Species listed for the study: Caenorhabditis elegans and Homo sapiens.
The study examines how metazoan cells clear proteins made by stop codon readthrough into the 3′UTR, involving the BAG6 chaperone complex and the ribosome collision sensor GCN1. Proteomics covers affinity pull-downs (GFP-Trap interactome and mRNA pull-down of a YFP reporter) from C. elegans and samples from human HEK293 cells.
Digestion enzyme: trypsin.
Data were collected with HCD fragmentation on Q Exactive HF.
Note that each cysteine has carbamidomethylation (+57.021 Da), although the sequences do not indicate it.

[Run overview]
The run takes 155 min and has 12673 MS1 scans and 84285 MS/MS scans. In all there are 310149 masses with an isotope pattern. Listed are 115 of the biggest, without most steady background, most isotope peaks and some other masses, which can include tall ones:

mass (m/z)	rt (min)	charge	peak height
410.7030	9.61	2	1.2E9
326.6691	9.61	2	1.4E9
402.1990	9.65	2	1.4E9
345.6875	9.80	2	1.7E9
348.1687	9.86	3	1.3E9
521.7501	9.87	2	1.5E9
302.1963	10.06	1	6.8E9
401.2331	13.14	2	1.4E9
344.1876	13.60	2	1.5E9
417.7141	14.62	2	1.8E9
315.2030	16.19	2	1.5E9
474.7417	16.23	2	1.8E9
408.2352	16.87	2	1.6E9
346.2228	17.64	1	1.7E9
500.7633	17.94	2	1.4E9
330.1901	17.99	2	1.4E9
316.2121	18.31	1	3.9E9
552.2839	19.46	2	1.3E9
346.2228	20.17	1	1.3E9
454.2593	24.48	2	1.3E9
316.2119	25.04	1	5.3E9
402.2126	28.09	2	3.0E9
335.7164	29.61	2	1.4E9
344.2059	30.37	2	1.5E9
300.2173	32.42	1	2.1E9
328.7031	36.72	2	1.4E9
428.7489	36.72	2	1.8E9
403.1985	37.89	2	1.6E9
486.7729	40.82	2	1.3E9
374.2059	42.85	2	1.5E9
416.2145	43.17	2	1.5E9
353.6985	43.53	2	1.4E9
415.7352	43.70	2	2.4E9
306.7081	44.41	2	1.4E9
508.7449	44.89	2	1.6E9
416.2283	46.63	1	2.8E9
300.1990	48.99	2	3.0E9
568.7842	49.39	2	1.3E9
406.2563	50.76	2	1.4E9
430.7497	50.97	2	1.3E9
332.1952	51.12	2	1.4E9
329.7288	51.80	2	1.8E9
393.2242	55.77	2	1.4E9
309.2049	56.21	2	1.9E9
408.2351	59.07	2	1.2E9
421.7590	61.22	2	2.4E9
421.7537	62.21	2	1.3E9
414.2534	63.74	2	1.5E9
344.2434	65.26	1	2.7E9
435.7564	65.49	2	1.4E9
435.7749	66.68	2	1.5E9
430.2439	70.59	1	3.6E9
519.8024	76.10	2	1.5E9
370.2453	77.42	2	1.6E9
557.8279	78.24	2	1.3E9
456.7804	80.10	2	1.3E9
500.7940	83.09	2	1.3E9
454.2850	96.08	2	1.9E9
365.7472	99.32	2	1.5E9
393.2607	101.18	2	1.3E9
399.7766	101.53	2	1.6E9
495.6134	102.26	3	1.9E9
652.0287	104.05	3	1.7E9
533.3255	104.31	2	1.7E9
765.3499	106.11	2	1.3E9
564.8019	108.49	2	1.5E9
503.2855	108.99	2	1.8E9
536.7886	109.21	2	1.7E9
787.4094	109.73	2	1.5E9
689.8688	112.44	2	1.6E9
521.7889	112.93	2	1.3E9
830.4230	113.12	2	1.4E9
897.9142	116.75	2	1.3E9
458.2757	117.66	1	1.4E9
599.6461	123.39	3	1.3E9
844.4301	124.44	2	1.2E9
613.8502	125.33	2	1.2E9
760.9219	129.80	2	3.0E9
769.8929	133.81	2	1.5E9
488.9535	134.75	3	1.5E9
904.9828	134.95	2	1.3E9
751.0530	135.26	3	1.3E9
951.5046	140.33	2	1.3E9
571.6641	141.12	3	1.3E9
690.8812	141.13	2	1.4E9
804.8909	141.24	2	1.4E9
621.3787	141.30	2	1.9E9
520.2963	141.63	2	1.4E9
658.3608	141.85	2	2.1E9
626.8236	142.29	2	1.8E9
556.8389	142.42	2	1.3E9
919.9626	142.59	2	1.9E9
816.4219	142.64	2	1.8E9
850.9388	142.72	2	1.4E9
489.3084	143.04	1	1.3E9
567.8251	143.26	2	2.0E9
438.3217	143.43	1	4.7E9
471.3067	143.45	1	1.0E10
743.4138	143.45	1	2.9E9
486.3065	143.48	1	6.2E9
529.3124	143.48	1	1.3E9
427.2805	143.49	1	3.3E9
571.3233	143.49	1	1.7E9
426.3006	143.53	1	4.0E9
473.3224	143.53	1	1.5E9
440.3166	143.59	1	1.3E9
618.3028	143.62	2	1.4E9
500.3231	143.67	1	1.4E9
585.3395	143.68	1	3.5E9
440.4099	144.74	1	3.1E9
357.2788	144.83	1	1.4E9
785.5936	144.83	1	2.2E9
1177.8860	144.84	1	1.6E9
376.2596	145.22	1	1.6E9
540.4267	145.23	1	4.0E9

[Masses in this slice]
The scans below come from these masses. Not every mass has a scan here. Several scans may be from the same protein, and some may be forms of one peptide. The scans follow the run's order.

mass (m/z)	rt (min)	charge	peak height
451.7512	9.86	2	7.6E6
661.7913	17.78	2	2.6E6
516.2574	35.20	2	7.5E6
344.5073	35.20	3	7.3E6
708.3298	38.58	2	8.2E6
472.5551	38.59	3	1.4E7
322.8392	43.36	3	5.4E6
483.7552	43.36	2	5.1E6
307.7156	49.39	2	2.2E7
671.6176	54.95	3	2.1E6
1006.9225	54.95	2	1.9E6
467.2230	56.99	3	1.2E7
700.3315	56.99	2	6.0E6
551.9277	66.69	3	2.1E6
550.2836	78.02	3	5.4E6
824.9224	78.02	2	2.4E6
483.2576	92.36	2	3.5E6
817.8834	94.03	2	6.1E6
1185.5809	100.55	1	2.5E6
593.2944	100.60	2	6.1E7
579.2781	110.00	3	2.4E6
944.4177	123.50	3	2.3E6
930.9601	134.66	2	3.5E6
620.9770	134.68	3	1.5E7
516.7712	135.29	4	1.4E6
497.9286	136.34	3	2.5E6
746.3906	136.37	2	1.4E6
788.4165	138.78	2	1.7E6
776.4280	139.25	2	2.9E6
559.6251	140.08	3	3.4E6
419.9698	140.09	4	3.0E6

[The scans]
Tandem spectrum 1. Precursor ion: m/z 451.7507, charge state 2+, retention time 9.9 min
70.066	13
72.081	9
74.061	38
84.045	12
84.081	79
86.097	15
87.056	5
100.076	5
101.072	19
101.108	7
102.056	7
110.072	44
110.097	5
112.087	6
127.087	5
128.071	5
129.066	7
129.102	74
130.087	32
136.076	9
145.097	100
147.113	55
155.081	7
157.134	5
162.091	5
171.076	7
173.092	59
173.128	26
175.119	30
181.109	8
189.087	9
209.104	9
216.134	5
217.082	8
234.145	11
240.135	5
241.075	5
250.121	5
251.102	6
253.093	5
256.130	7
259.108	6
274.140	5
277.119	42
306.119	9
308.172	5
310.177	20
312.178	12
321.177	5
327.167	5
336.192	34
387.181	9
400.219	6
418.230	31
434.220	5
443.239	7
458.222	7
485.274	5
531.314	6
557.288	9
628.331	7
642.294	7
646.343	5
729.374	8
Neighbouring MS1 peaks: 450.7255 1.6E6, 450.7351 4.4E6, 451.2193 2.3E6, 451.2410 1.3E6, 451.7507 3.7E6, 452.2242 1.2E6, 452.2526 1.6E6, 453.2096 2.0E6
Explained peaks:
147.113 y1 +K
234.145 y2 +S
321.177 y3 +S
418.230 y4 +P
531.314 y5 +I
646.343 y6 +D
485.274 b4
129.102 y1-H2O
130.087 y1-NH3
216.134 y2-H2O
400.219 y4-H2O
628.331 y6-H2O
240.135 b2-NH3
101.108 a1
443.239 prec-NH3++
70.066 imm. P
84.045 imm. Q-NH3
84.081 imm. K-NH3
86.097 imm. L/I
101.072 imm. Q
Peptide matches:
#1 KQDIPSSK (99%)

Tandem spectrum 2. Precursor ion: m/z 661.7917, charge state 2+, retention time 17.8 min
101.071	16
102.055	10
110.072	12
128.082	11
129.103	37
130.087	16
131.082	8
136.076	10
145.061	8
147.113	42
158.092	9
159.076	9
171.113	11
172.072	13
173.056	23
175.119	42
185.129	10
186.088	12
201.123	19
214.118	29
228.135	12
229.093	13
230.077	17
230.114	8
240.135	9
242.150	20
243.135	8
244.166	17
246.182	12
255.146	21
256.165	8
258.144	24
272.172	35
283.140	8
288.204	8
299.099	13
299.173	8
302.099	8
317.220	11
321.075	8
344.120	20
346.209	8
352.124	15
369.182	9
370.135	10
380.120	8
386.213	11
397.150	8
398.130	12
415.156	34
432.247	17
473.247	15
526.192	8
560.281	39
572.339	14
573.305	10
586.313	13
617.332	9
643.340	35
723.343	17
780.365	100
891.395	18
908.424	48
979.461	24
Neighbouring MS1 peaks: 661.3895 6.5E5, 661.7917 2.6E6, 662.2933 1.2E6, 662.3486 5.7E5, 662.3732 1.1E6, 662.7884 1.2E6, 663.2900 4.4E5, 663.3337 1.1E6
Explained peaks:
175.119 y1 +R
272.172 y2 +P
386.213 y3 +N
473.247 y4 +S
560.281 y5 +S
723.343 y6 +Y
780.365 y7 +G
908.424 y8 +Q
979.461 y9 +A
173.056 b2 +DG
230.077 b3 +G
344.120 b4 +N
415.156 b5 +A
158.092 y1-NH3
255.146 y2-NH3
891.395 y8-NH3
397.150 b5-H2O
398.130 b5-NH3
526.192 b6-NH3
145.061 a2
172.072 internal GN
186.088 internal NA
229.093 internal GGN
101.071 imm. Q
136.076 imm. Y
Peptide matches:
#1 DGGNAQGYSSNPR (99%)

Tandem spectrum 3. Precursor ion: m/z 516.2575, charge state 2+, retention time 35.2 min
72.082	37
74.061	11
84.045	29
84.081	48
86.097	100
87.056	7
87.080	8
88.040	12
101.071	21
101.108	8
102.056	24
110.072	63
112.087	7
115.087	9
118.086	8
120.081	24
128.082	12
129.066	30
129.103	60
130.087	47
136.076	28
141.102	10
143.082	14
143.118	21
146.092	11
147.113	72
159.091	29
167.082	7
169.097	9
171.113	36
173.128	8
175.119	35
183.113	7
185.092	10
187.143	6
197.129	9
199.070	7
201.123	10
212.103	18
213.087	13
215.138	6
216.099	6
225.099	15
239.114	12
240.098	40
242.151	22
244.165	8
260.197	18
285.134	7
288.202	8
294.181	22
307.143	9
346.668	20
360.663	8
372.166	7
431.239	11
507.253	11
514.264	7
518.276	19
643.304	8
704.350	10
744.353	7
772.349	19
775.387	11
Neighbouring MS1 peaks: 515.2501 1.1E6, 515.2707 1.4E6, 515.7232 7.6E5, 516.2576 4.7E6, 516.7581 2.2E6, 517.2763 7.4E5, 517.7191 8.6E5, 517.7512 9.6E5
Explained peaks:
147.113 y1 +K
294.181 y2 +F
431.239 y3 +H
518.276 y4 +S
704.350 y5 +W
775.387 y6 +A
129.103 y1-H2O
130.087 y1-NH3
239.114 b2-H2O
240.098 b2-NH3
360.663 b6-H2O++
101.071 a1
507.253 prec-H2O++
372.166 internal SHF
84.045 imm. Q-NH3
84.081 imm. K-NH3
101.108 imm. K
110.072 imm. H
120.081 imm. F
159.091 imm. W
Peptide matches:
#1 QQAWSHFK (99%)

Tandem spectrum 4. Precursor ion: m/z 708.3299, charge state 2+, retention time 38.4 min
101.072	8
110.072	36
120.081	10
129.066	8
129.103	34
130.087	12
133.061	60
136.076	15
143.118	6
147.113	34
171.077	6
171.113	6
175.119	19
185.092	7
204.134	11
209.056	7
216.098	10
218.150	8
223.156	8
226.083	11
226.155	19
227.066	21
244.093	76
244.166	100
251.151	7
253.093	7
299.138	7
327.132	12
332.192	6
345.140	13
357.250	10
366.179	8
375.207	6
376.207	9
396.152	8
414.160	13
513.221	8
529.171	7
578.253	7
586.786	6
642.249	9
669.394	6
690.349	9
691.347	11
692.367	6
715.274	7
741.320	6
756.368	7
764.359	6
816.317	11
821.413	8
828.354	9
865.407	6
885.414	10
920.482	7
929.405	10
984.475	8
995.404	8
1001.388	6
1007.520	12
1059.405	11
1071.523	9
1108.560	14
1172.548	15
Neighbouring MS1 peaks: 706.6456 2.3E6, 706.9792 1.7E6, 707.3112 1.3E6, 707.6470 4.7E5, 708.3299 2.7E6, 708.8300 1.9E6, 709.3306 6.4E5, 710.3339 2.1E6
Explained peaks:
147.113 y1 +K
244.166 y2 +P
357.250 y3 +I
756.368 y6 +M(+15.99)HD
885.414 y7 +E
984.475 y8 +V
1071.523 y9 +S
586.786 y10++ +T
244.093 b2 +DQ
345.140 b3 +T
1059.405 b9
129.103 y1-H2O
130.087 y1-NH3
226.155 y2-H2O
821.413 y7-CH4SO
920.482 y8-CH4SO
1007.520 y9-CH4SO
1108.560 y10-CH4SO
226.083 b2-H2O
227.066 b2-NH3
327.132 b3-H2O
414.160 b4-H2O
995.404 b9-CH4SO
216.098 a2
253.093 internal HD
366.179 internal HDI
529.171 internal EM(+15.99)HD
101.072 imm. Q
110.072 imm. H
Peptide matches:
#1 DQTSVEM(+15.99)HDIPK (99%)

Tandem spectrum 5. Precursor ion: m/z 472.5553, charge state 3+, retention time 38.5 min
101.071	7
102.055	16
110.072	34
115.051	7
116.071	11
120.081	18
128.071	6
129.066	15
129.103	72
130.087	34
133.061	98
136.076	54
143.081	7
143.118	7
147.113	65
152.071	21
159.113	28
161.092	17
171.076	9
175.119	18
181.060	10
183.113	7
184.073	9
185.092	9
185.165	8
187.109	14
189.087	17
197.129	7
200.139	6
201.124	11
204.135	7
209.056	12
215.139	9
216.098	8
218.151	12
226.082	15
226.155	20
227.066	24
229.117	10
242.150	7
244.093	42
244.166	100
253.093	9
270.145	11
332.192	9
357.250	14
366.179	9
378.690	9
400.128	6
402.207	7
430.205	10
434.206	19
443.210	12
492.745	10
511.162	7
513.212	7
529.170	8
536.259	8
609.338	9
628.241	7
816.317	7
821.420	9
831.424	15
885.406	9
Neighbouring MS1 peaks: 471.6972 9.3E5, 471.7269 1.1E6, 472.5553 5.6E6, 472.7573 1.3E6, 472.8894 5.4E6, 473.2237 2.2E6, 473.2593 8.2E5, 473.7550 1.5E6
The same neutral mass as scan 4, in a different charge state and at about the same time. The peaks in common include that scan's b2, y1, y2 and y3.
Explained peaks:
147.113 y1 +K
244.166 y2 +P
357.250 y3 +I
609.338 y5 +HD
378.690 y6++ +M(+15.99)
443.210 y7++ +E
492.745 y8++ +V
536.259 y9++ +S
244.093 b2 +DQ
129.103 y1-H2O
130.087 y1-NH3
226.155 y2-H2O
821.420 y7-CH4SO
434.206 y7-H2O++
226.082 b2-H2O
227.066 b2-NH3
216.098 a2
366.179 internal HDI
400.128 internal M(+15.99)HD
513.212 internal VEM(+15.99)H
529.170 internal EM(+15.99)HD
101.071 imm. Q
102.055 imm. E
110.072 imm. H
Peptide matches:
#1 DQTSVEM(+15.99)HDIPK (99%)

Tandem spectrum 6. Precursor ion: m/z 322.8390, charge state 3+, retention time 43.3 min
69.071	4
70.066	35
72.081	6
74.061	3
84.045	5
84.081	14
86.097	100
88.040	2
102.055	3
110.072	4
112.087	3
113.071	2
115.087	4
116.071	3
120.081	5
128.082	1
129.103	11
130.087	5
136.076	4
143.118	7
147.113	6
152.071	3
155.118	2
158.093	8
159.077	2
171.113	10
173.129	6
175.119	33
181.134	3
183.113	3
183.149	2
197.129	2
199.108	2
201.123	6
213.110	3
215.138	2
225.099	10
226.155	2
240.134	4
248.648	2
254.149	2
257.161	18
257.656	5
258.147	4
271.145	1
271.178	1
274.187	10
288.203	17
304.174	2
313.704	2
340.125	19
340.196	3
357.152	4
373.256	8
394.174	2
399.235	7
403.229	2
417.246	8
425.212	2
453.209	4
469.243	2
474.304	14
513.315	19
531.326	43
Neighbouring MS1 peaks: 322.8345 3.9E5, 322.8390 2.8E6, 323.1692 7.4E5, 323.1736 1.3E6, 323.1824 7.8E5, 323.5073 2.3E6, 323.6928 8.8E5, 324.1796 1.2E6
Explained peaks:
175.119 y1 +R
288.203 y2 +L
417.246 y3 +E
257.656 y4++ +P
225.099 b2 +SH
340.125 b3 +D
453.209 b4 +I
158.093 y1-NH3
271.178 y2-NH3
399.235 y3-H2O
248.648 y4-H2O++
425.212 a4
70.066 imm. P
84.045 imm. E-H2O
86.097 imm. L/I
88.040 imm. D
102.055 imm. E
110.072 imm. H
112.087 imm. R-NH3
Peptide matches:
#1 SHDIPELR (99%)

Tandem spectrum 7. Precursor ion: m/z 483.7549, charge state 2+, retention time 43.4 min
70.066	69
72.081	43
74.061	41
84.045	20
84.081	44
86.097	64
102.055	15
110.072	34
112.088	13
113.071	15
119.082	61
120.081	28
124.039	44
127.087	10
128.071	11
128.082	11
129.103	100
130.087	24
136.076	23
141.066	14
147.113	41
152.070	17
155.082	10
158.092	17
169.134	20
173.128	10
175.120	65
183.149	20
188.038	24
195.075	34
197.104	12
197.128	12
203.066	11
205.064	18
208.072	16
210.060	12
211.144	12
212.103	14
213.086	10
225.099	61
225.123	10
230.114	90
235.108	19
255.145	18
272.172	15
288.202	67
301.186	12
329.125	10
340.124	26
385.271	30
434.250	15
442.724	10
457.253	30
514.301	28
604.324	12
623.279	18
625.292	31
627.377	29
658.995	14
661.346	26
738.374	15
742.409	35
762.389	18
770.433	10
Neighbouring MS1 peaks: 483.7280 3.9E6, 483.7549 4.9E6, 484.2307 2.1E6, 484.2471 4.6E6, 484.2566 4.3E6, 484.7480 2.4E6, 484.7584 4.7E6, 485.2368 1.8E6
Same neutral mass as scan 6, in a different charge state and at about the same time. Recurring here: that scan's b2, b3, y1 and y2.
Explained peaks:
175.120 y1 +R
288.202 y2 +L
514.301 y4 +PE
627.377 y5 +I
742.409 y6 +D
225.099 b2 +SH
340.124 b3 +D
158.092 y1-NH3
197.104 a2
70.066 imm. P
84.045 imm. E-H2O
86.097 imm. L/I
102.055 imm. E
110.072 imm. H
112.088 imm. R-NH3
Peptide matches:
#1 SHDIPELR (98%)

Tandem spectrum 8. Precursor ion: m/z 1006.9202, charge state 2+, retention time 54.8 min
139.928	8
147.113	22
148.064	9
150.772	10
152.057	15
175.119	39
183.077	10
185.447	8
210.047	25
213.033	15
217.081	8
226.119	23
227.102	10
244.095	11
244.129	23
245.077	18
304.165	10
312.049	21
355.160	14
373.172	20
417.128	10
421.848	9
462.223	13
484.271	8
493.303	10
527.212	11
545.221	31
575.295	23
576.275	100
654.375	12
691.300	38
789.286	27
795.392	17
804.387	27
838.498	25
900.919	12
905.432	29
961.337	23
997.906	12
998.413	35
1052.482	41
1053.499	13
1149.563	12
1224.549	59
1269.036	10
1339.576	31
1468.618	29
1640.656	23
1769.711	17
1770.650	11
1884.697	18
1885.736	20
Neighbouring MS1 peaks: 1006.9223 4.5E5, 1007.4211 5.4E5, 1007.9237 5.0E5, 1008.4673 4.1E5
Explained peaks:
175.119 y1 +R
304.165 y2 +E
576.275 y5 +NGT
691.300 y6 +D
804.387 y7 +I
905.432 y8 +T
1224.549 y11 +GDF
1339.576 y12 +D
1468.618 y13 +E
1640.656 y15 +GD
1769.711 y16 +E
244.129 b2 +KD
373.172 b3 +E
545.221 b5 +GD
789.286 b7 +ED
961.337 b9 +GD
226.119 b2-H2O
227.102 b2-NH3
355.160 b3-H2O
527.212 b5-H2O
997.906 prec-H2O++
998.413 prec-NH3++
217.081 internal DE-CO
245.077 internal DE
417.128 internal DEGD
Peptide matches:
#1 KDEGDEDGDFTIDNGTER (95%)
#2 DKEGDEDGDFTIDNGTER (5%)
Two adjacent residues could be the other way round.

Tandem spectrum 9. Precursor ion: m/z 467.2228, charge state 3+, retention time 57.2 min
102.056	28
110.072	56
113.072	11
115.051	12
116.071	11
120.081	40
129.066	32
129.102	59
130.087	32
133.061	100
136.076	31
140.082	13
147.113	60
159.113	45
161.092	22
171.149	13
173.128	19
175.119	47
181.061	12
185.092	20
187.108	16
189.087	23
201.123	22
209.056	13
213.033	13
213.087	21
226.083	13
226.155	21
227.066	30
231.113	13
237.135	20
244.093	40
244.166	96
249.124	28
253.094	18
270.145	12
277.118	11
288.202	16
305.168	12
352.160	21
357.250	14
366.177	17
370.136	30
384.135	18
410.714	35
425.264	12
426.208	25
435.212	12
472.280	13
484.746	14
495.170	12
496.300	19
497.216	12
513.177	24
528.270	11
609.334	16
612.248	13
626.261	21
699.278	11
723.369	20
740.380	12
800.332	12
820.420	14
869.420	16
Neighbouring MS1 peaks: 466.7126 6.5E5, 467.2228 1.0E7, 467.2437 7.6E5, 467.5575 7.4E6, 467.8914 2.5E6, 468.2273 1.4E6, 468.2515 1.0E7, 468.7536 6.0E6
Against scan 5, this peptide measures about 16.00 Da lighter. Shared peaks include scan 5's b2, y1, y2, y3 and y5. Moved by the same mass, divided by the ion's charge: scan 5's y7++ to 435.212, y8++ to 484.746, y9++ to 528.270.
Explained peaks:
147.113 y1 +K
244.166 y2 +P
357.250 y3 +I
472.280 y4 +D
609.334 y5 +H
305.168 y5++
740.380 y6 +M
869.420 y7 +E
435.212 y7++
484.746 y8++ +V
528.270 y9++ +S
244.093 b2 +DQ
129.102 y1-H2O
130.087 y1-NH3
226.155 y2-H2O
426.208 y7-H2O++
226.083 b2-H2O
227.066 b2-NH3
366.177 internal HDI
384.135 internal MHD
497.216 internal VEMH
513.177 internal EMHD
102.056 imm. E
110.072 imm. H
Peptide matches:
#1 DQTSVEMHDIPK (99%)

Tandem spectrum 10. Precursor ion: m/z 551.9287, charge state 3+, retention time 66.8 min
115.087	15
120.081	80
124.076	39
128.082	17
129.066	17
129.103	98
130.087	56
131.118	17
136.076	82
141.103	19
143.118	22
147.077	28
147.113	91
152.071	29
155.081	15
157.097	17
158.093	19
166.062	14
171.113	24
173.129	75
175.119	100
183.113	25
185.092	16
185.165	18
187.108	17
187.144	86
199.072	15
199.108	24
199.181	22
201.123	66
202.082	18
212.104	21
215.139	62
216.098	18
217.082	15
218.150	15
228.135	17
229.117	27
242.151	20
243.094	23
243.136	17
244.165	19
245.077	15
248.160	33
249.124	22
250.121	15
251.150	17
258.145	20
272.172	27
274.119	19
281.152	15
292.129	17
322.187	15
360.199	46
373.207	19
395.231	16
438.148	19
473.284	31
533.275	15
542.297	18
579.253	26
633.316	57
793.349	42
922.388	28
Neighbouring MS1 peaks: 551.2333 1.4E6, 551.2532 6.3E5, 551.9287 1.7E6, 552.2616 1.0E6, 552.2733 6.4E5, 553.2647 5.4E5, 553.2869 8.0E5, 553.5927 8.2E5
Explained peaks:
175.119 y1 +R
360.199 y3 +GQ
473.284 y4 +L
633.316 y5 +C
579.253 b5
793.349 b7 +VD
922.388 b8 +E
158.093 y1-NH3
136.076 imm. Y
Peptide matches:
#1 SRDGYVDEVCLGQR (99%)

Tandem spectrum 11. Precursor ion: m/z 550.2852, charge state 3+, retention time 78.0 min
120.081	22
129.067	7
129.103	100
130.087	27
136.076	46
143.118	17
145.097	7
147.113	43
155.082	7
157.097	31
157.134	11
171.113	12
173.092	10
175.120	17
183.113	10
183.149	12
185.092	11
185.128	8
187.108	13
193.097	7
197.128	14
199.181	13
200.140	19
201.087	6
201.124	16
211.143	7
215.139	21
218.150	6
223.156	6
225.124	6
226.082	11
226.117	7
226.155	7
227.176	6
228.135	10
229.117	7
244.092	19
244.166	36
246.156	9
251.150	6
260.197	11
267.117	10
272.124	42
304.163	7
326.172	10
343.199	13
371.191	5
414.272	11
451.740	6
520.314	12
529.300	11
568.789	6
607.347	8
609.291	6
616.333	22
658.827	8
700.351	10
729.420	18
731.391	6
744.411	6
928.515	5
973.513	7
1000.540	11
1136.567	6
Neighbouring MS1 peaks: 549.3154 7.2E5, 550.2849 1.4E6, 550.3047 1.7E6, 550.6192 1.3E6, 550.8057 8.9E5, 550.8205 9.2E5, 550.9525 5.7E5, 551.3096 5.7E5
Explained peaks:
147.113 y1 +K
260.197 y2 +L
520.314 y4 +PY
607.347 y5 +S
744.411 y6 +H
973.513 y8 +TQ
1136.567 y9 +Y
568.789 y9++
157.097 b2 +GV
130.087 y1-NH3
616.333 y10-H2O++
129.103 a2
136.076 imm. Y
Peptide matches:
#1 GVENIYTQHSPYLK (99%)

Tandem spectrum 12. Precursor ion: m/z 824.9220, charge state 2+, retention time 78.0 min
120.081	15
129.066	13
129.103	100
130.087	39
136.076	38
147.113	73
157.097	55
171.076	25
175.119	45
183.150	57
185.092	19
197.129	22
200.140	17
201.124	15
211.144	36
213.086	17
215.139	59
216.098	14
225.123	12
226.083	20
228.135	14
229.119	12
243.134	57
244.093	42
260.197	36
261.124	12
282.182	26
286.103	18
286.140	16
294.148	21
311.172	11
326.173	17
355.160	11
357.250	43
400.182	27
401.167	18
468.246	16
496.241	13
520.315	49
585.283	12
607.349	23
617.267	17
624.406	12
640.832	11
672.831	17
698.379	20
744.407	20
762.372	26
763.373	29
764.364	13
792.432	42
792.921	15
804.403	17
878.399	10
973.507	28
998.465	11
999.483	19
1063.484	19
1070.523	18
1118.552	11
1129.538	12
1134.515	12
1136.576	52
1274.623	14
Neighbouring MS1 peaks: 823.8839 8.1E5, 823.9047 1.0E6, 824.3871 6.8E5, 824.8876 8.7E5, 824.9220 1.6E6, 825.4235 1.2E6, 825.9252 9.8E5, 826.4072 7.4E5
The same neutral mass as scan 11, at another charge and at about the same time. Recurring here: that scan's b2, y1, y2, y4, y5, y6, y8 and y9.
Explained peaks:
147.113 y1 +K
260.197 y2 +L
520.315 y4 +PY
607.349 y5 +S
744.407 y6 +H
973.507 y8 +TQ
1136.576 y9 +Y
157.097 b2 +GV
286.140 b3 +E
400.182 b4 +N
1129.538 b10
130.087 y1-NH3
1118.552 y9-H2O
496.241 b5-NH3
129.103 a2
136.076 imm. Y
Peptide matches:
#1 GVENIYTQHSPYLK (99%)

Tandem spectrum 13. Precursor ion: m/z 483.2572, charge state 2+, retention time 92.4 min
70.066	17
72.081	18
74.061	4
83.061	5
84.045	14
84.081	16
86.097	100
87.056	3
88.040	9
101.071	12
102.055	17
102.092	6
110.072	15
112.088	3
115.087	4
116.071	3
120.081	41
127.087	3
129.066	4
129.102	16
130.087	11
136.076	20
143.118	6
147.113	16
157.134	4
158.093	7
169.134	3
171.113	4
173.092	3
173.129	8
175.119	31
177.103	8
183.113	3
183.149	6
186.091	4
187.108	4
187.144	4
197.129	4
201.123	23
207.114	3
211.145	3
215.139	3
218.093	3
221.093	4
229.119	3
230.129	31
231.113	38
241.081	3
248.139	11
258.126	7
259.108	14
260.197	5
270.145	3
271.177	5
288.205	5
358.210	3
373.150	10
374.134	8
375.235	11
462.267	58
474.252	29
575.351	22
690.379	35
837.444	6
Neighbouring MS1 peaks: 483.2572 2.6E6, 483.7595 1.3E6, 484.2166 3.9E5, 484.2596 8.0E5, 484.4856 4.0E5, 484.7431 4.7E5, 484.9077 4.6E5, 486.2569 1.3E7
Explained peaks:
175.119 y1 +R
288.205 y2 +L
375.235 y3 +S
462.267 y4 +S
575.351 y5 +I
690.379 y6 +D
837.444 y7 +F
158.093 y1-NH3
271.177 y2-NH3
358.210 y3-NH3
258.126 b2-H2O
259.108 b2-NH3
373.150 b3-H2O
374.134 b3-NH3
101.071 a1
248.139 a2
474.252 prec-H2O++
173.129 internal IS-CO
183.113 internal IS-H2O
201.123 internal IS
229.119 internal DI
84.045 imm. Q-NH3
86.097 imm. L/I
88.040 imm. D
112.088 imm. R-NH3
120.081 imm. F
Peptide matches:
#1 QFDISSLR (99%)

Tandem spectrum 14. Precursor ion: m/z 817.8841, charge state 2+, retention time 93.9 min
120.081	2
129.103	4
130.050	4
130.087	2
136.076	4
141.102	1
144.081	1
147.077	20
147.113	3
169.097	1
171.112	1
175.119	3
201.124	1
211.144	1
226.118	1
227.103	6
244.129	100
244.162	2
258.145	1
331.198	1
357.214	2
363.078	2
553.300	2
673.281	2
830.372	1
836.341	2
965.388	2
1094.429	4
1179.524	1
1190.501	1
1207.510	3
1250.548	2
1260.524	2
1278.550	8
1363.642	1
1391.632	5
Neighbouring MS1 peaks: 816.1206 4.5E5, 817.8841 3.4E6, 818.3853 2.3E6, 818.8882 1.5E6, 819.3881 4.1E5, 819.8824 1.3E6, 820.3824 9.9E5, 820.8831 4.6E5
Explained peaks:
147.077 y1 +Q
244.129 y2 +P
357.214 y3 +I
258.145 b2 +KE
673.281 b6
836.341 b7 +Y
965.388 b8 +E
1094.429 b9 +E
1207.510 b10 +L
1278.550 b11 +A
1391.632 b12 +I
130.050 y1-NH3
226.118 y2-H2O
227.103 y2-NH3
1179.524 a10
1250.548 a11
1363.642 a12
211.144 internal IP
136.076 imm. Y
Peptide matches:
#1 KEDEGNYEELAIPQ (99%)

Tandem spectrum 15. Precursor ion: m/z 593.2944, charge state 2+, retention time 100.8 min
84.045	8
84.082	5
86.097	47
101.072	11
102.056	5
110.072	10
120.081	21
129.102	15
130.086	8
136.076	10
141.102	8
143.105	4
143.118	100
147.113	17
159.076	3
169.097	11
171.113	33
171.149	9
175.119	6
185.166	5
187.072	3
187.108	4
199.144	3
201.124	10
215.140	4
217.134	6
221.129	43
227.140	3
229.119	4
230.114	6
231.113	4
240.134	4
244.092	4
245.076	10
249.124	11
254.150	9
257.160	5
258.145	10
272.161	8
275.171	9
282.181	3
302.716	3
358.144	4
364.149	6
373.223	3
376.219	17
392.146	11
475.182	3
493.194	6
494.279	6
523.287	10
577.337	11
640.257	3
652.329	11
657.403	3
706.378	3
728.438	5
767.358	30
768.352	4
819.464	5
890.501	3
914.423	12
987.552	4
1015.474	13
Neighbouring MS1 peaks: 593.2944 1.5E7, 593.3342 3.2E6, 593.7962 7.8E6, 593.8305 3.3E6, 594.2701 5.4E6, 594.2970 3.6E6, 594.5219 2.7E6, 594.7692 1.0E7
Explained peaks:
147.113 y1 +K
275.171 y2 +Q
376.219 y3 +T
523.287 y4 +F
652.329 y5 +E
767.358 y6 +D
914.423 y7 +F
1015.474 y8 +T
171.113 b2 +GI
272.161 b3 +T
129.102 y1-H2O
130.086 y1-NH3
257.160 y2-H2O
258.145 y2-NH3
254.150 b3-H2O
143.118 a2
215.140 internal IT
221.129 internal TF-CO
230.114 internal TQ
231.113 internal TF-H2O
245.076 internal DE
249.124 internal TF
364.149 internal TFD
392.146 internal FDE
493.194 internal TFDE
84.045 imm. E-H2O
84.082 imm. K-NH3
86.097 imm. L/I
101.072 imm. Q
102.056 imm. E
120.081 imm. F
Peptide matches:
#1 GITFDEFTQK (99%)

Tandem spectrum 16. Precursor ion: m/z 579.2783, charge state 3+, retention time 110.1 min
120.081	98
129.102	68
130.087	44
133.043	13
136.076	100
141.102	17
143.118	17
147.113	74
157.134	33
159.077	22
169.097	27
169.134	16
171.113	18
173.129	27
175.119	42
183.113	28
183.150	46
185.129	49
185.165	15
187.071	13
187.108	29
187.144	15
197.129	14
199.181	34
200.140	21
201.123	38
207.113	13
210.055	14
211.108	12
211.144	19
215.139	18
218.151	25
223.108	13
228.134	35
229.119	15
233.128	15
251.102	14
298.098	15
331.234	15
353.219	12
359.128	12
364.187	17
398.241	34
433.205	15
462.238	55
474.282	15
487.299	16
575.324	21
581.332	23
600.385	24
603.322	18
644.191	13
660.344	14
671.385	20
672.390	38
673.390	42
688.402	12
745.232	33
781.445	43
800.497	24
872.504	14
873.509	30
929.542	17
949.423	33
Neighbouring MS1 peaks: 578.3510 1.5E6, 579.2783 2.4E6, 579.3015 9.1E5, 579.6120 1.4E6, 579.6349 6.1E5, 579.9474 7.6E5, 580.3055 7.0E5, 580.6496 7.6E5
Explained peaks:
147.113 y1 +K
218.151 y2 +A
331.234 y3 +L
581.332 y5 +SY
781.445 y7 +SL
187.071 b2 +DA
644.191 b5 +CHC
745.232 b6 +T
129.102 y1-H2O
130.087 y1-NH3
200.140 y2-H2O
201.123 y2-NH3
159.077 a2
364.187 internal LSY
133.043 imm. C(cam)
136.076 imm. Y
Peptide matches:
#1 DACHCTPLSLSYLAK (99%)

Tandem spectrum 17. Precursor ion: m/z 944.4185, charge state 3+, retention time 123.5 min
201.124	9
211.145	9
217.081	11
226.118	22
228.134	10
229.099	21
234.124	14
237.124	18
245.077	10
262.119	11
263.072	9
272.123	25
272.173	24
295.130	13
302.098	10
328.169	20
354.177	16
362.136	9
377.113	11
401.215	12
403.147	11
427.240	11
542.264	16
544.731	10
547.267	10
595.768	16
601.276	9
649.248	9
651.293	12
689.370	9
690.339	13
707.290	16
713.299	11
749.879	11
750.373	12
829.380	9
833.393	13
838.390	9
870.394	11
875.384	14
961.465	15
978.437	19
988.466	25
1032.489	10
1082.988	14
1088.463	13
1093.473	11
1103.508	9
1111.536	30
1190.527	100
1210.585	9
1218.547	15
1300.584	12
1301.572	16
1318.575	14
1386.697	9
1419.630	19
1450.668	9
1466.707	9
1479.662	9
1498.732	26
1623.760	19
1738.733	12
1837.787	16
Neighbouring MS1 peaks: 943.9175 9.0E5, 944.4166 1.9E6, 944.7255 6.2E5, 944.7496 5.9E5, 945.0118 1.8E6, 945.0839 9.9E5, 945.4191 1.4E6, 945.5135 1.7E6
Explained peaks:
689.370 y5
978.437 y7 +CE
1190.527 y9 +PD
595.768 y9++
1318.575 y10 +Q
1419.630 y11 +T
1837.787 y15
1082.988 y18++ +PMV
1093.473 b10
1738.733 b16
1300.584 y10-H2O
1301.572 y10-NH3
651.293 y10-NH3++
362.136 b3-H2O
649.248 b6-H2O
237.124 a2
272.123 internal VDG
302.098 internal DEG
328.169 internal PMV
542.264 internal PMVVD
Peptide matches:
#1 YTDEGTPMVVDGFTQPDCETYLHR (90%)

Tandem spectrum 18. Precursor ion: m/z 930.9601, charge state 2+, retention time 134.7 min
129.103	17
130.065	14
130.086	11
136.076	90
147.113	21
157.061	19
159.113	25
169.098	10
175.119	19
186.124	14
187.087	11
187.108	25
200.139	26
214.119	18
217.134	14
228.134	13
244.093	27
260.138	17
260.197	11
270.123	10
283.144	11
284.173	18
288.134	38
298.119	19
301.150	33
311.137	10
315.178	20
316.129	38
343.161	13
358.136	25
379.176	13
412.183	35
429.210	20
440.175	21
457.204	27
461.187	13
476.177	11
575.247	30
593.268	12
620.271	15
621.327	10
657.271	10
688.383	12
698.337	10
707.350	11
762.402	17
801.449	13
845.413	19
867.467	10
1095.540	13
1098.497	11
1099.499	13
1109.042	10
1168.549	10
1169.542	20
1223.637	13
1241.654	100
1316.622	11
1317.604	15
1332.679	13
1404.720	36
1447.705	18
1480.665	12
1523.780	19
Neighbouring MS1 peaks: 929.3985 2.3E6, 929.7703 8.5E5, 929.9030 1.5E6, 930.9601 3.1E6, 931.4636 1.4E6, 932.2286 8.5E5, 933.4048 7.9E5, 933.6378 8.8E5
Explained peaks:
147.113 y1 +K
284.173 y2 +H
1241.654 y10
621.327 y10++
1404.720 y11 +Y
244.093 b3 +GGE
358.136 b4 +N
457.204 b5 +V
620.271 b6 +Y
1317.604 b12
129.103 y1-H2O
130.086 y1-NH3
1223.637 y10-H2O
440.175 b5-NH3
429.210 a5
343.161 internal ENV
698.337 internal PTEIEQ
136.076 imm. Y
Peptide matches:
#1 GGENVYPTEIEQFLHK (90%)

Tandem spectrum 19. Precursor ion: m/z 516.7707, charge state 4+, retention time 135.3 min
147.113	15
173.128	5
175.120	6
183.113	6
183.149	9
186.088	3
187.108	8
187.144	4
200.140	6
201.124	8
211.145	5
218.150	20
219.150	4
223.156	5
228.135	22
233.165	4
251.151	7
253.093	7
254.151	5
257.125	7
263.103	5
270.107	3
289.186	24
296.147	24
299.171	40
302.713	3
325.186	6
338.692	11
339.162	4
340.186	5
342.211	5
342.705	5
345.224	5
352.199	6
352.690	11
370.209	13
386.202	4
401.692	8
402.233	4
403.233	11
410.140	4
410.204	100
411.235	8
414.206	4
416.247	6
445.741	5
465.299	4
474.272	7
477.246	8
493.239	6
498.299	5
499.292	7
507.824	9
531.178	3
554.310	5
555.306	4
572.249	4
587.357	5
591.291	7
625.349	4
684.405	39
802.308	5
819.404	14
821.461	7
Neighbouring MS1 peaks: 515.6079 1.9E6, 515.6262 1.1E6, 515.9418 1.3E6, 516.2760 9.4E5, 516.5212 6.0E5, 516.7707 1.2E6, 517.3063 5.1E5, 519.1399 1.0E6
Explained peaks:
175.120 y1 +R
345.224 y3 +IG
474.272 y4 +E
587.357 y5 +I
684.405 y6 +P
342.705 y6++
821.461 y7 +H
411.235 y7++
802.308 b7
402.233 y7-H2O++
Peptide matches:
#1 GDVDHYDLLTLHPIEIGR with an M+1 precursor (90%)

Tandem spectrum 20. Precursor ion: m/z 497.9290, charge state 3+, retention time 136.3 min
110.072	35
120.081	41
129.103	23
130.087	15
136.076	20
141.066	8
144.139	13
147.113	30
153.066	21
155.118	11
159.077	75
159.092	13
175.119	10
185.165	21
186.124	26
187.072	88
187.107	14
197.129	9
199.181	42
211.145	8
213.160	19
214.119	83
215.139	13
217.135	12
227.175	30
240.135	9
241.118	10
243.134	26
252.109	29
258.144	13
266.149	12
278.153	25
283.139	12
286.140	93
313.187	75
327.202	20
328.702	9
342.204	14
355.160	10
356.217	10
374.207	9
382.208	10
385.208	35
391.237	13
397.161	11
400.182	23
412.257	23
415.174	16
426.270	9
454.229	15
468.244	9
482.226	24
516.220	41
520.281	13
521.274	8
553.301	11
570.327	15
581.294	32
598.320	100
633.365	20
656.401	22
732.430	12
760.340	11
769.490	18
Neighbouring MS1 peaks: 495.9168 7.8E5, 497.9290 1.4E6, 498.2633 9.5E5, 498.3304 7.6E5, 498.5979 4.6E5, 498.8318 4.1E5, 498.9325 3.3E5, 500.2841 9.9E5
Explained peaks:
147.113 y1 +K
278.153 y2 +M
391.237 y3 +L
520.281 y4 +E
633.365 y5 +I
732.430 y6 +V
252.109 b2 +HN
415.174 b3 +Y
516.220 b4 +T
760.340 b6 +PF
129.103 y1-H2O
130.087 y1-NH3
374.207 y3-NH3
397.161 b3-H2O
342.204 internal VIE
356.217 internal IEL
110.072 imm. H
120.081 imm. F
136.076 imm. Y
Peptide matches:
#1 HNYTPFVIELMK (99%)

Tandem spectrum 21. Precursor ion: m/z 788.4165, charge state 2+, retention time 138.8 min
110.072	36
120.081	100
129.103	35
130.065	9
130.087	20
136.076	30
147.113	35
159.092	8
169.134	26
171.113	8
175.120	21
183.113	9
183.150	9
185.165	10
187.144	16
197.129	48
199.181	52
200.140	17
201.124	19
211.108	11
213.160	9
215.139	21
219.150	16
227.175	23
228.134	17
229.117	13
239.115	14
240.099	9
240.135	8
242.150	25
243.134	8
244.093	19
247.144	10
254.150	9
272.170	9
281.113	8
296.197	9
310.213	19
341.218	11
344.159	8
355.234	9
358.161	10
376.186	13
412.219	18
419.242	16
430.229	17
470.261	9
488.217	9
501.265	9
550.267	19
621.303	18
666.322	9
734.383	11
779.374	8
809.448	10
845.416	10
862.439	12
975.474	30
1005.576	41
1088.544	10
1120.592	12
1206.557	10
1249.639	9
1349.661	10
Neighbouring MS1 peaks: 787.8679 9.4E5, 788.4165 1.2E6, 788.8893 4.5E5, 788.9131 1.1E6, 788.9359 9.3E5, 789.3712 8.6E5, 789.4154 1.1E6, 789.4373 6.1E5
Explained peaks:
147.113 y1 +K
550.267 y5
621.303 y6 +A
734.383 y7 +L
862.439 y8 +Q
1349.661 y12
227.175 b2 +LI
355.234 b3 +Q
470.261 b4 +D
129.103 y1-H2O
130.087 y1-NH3
845.416 y8-NH3
666.322 y12-H2O++
199.181 a2
242.150 internal LAG
344.159 internal AGSQ
488.217 internal IQDM
Peptide matches:
#1 LIQDMIQLAGSQMK (99%)

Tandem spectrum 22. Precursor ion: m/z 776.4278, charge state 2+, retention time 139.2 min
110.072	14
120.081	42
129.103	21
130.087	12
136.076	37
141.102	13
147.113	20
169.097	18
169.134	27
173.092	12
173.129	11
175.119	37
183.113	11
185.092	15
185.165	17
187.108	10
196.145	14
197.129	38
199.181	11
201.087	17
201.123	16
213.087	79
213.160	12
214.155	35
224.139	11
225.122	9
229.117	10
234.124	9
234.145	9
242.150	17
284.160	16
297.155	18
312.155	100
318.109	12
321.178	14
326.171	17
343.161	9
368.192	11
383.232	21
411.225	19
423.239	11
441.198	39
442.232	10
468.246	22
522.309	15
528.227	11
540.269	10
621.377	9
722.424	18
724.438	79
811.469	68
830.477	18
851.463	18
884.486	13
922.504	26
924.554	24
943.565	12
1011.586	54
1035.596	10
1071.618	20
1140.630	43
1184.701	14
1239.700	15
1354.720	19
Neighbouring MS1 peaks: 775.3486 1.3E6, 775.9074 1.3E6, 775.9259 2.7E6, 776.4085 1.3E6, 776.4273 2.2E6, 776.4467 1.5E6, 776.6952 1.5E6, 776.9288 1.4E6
Explained peaks:
175.119 y1 +R
724.438 y6
811.469 y7 +S
924.554 y8 +L
1011.586 y9 +S
1140.630 y10 +E
1239.700 y11 +V
1354.720 y12 +D
197.129 b2 +VP
312.155 b3 +D
411.225 b4 +V
540.269 b5 +E
169.134 a2
284.160 a3
383.232 a4
441.198 internal PDVE
Peptide matches:
#1 VPDVESLSPPEILR with an M+1 precursor (99%)

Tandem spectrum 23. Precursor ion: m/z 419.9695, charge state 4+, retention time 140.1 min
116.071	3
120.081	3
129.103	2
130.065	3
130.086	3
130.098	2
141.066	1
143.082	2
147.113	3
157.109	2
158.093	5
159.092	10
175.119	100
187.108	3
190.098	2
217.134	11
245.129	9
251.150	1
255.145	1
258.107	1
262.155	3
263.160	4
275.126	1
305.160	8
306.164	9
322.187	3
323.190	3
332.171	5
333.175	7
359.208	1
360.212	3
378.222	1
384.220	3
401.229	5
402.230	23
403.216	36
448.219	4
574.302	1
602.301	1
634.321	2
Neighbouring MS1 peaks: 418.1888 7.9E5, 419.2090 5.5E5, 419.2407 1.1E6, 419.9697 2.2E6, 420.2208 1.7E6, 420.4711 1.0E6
Explained peaks:
147.113 y1 +K
448.219 y3 +WD
634.321 y5 +SV
143.082 b2 +AA
258.107 b3 +D
129.103 y1-H2O
130.086 y1-NH3
159.092 imm. W
Peptide matches:
#1 AADVLHHWLSVWDK (90%)

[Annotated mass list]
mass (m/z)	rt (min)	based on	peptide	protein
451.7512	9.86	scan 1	KQDIPSSK	Uncharacterized protein (Q9NAC9)
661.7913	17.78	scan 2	DGGNAQGYSSNPR	del-6
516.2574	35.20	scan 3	QQAWSHFK	del-6
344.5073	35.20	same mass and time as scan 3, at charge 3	QQAWSHFK	del-6
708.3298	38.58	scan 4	DQTSVEM(+15.99)HDIPK	del-6
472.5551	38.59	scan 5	DQTSVEM(+15.99)HDIPK	del-6
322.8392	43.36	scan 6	SHDIPELR	acs-2
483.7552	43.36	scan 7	SHDIPELR	acs-2
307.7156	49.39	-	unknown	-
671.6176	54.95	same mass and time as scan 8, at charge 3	KDEGDEDGDFTIDNGTER	del-6
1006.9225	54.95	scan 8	KDEGDEDGDFTIDNGTER	del-6
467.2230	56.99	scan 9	DQTSVEMHDIPK	del-6
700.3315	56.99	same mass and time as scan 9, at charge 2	DQTSVEMHDIPK	del-6
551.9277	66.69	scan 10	SRDGYVDEVCLGQR	del-6
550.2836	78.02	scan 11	GVENIYTQHSPYLK	vps-45
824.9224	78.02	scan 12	GVENIYTQHSPYLK	vps-45
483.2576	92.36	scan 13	QFDISSLR	acs-2
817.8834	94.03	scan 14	KEDEGNYEELAIPQ	Uncharacterized protein (Q9NAC9)
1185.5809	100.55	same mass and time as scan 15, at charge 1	GITFDEFTQK	del-6
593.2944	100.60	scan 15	GITFDEFTQK	del-6
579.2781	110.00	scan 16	DACHCTPLSLSYLAK	del-6
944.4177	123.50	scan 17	YTDEGTPMVVDGFTQPDCETYLHR	ddx-19
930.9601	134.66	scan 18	GGENVYPTEIEQFLHK	acs-2
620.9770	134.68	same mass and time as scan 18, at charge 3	GGENVYPTEIEQFLHK	acs-2
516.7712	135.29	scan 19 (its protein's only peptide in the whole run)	GDVDHYDLLTLHPIEIGR with an M+1 precursor	sos-1 (rests on one peptide)
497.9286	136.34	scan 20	HNYTPFVIELMK	ubh-4
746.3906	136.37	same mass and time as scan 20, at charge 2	HNYTPFVIELMK	ubh-4
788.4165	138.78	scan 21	LIQDMIQLAGSQMK	vps-45
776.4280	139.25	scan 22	VPDVESLSPPEILR with an M+1 precursor	ddx-19
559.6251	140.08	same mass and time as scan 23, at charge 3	AADVLHHWLSVWDK	Choline/carnitine acyltransferase domain-containing protein (A0A486WVT5)
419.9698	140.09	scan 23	AADVLHHWLSVWDK	Choline/carnitine acyltransferase domain-containing protein (A0A486WVT5)

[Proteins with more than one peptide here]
- Scans 1 and 14: 2 peptides of Uncharacterized protein (CELE_Y53F4A.2, Q9NAC9). These scans cover residues 64-71 and 80-93 of its 93 residues.
- Scans 2, 3, 4, 5, 8, 9, 10, 15 and 16: 7 peptides of Amiloride-sensitive sodium channel (del-6, Q8MPW0). These scans cover residues 7-18, 96-103, 193-202, 302-315, 362-376, 508-525 and 564-576 of its 577 residues.
- Scans 6, 7, 13 and 18: 3 peptides of Medium-chain acyl-CoA ligase ACSF2, mitochondrial (acs-2, O18693). These scans cover residues 196-203, 358-365 and 502-517 of its 618 residues.
- Scans 11, 12 and 21: 2 peptides of Vacuolar protein sorting-associated protein 45 (vps-45, H2KYN0). These scans cover residues 10-23 and 447-460 of its 547 residues.
- Scans 17 and 22: 2 peptides of RNA helicase (ddx-19, Q22308). These scans cover residues 362-375 and 945-968 of its 1022 residues.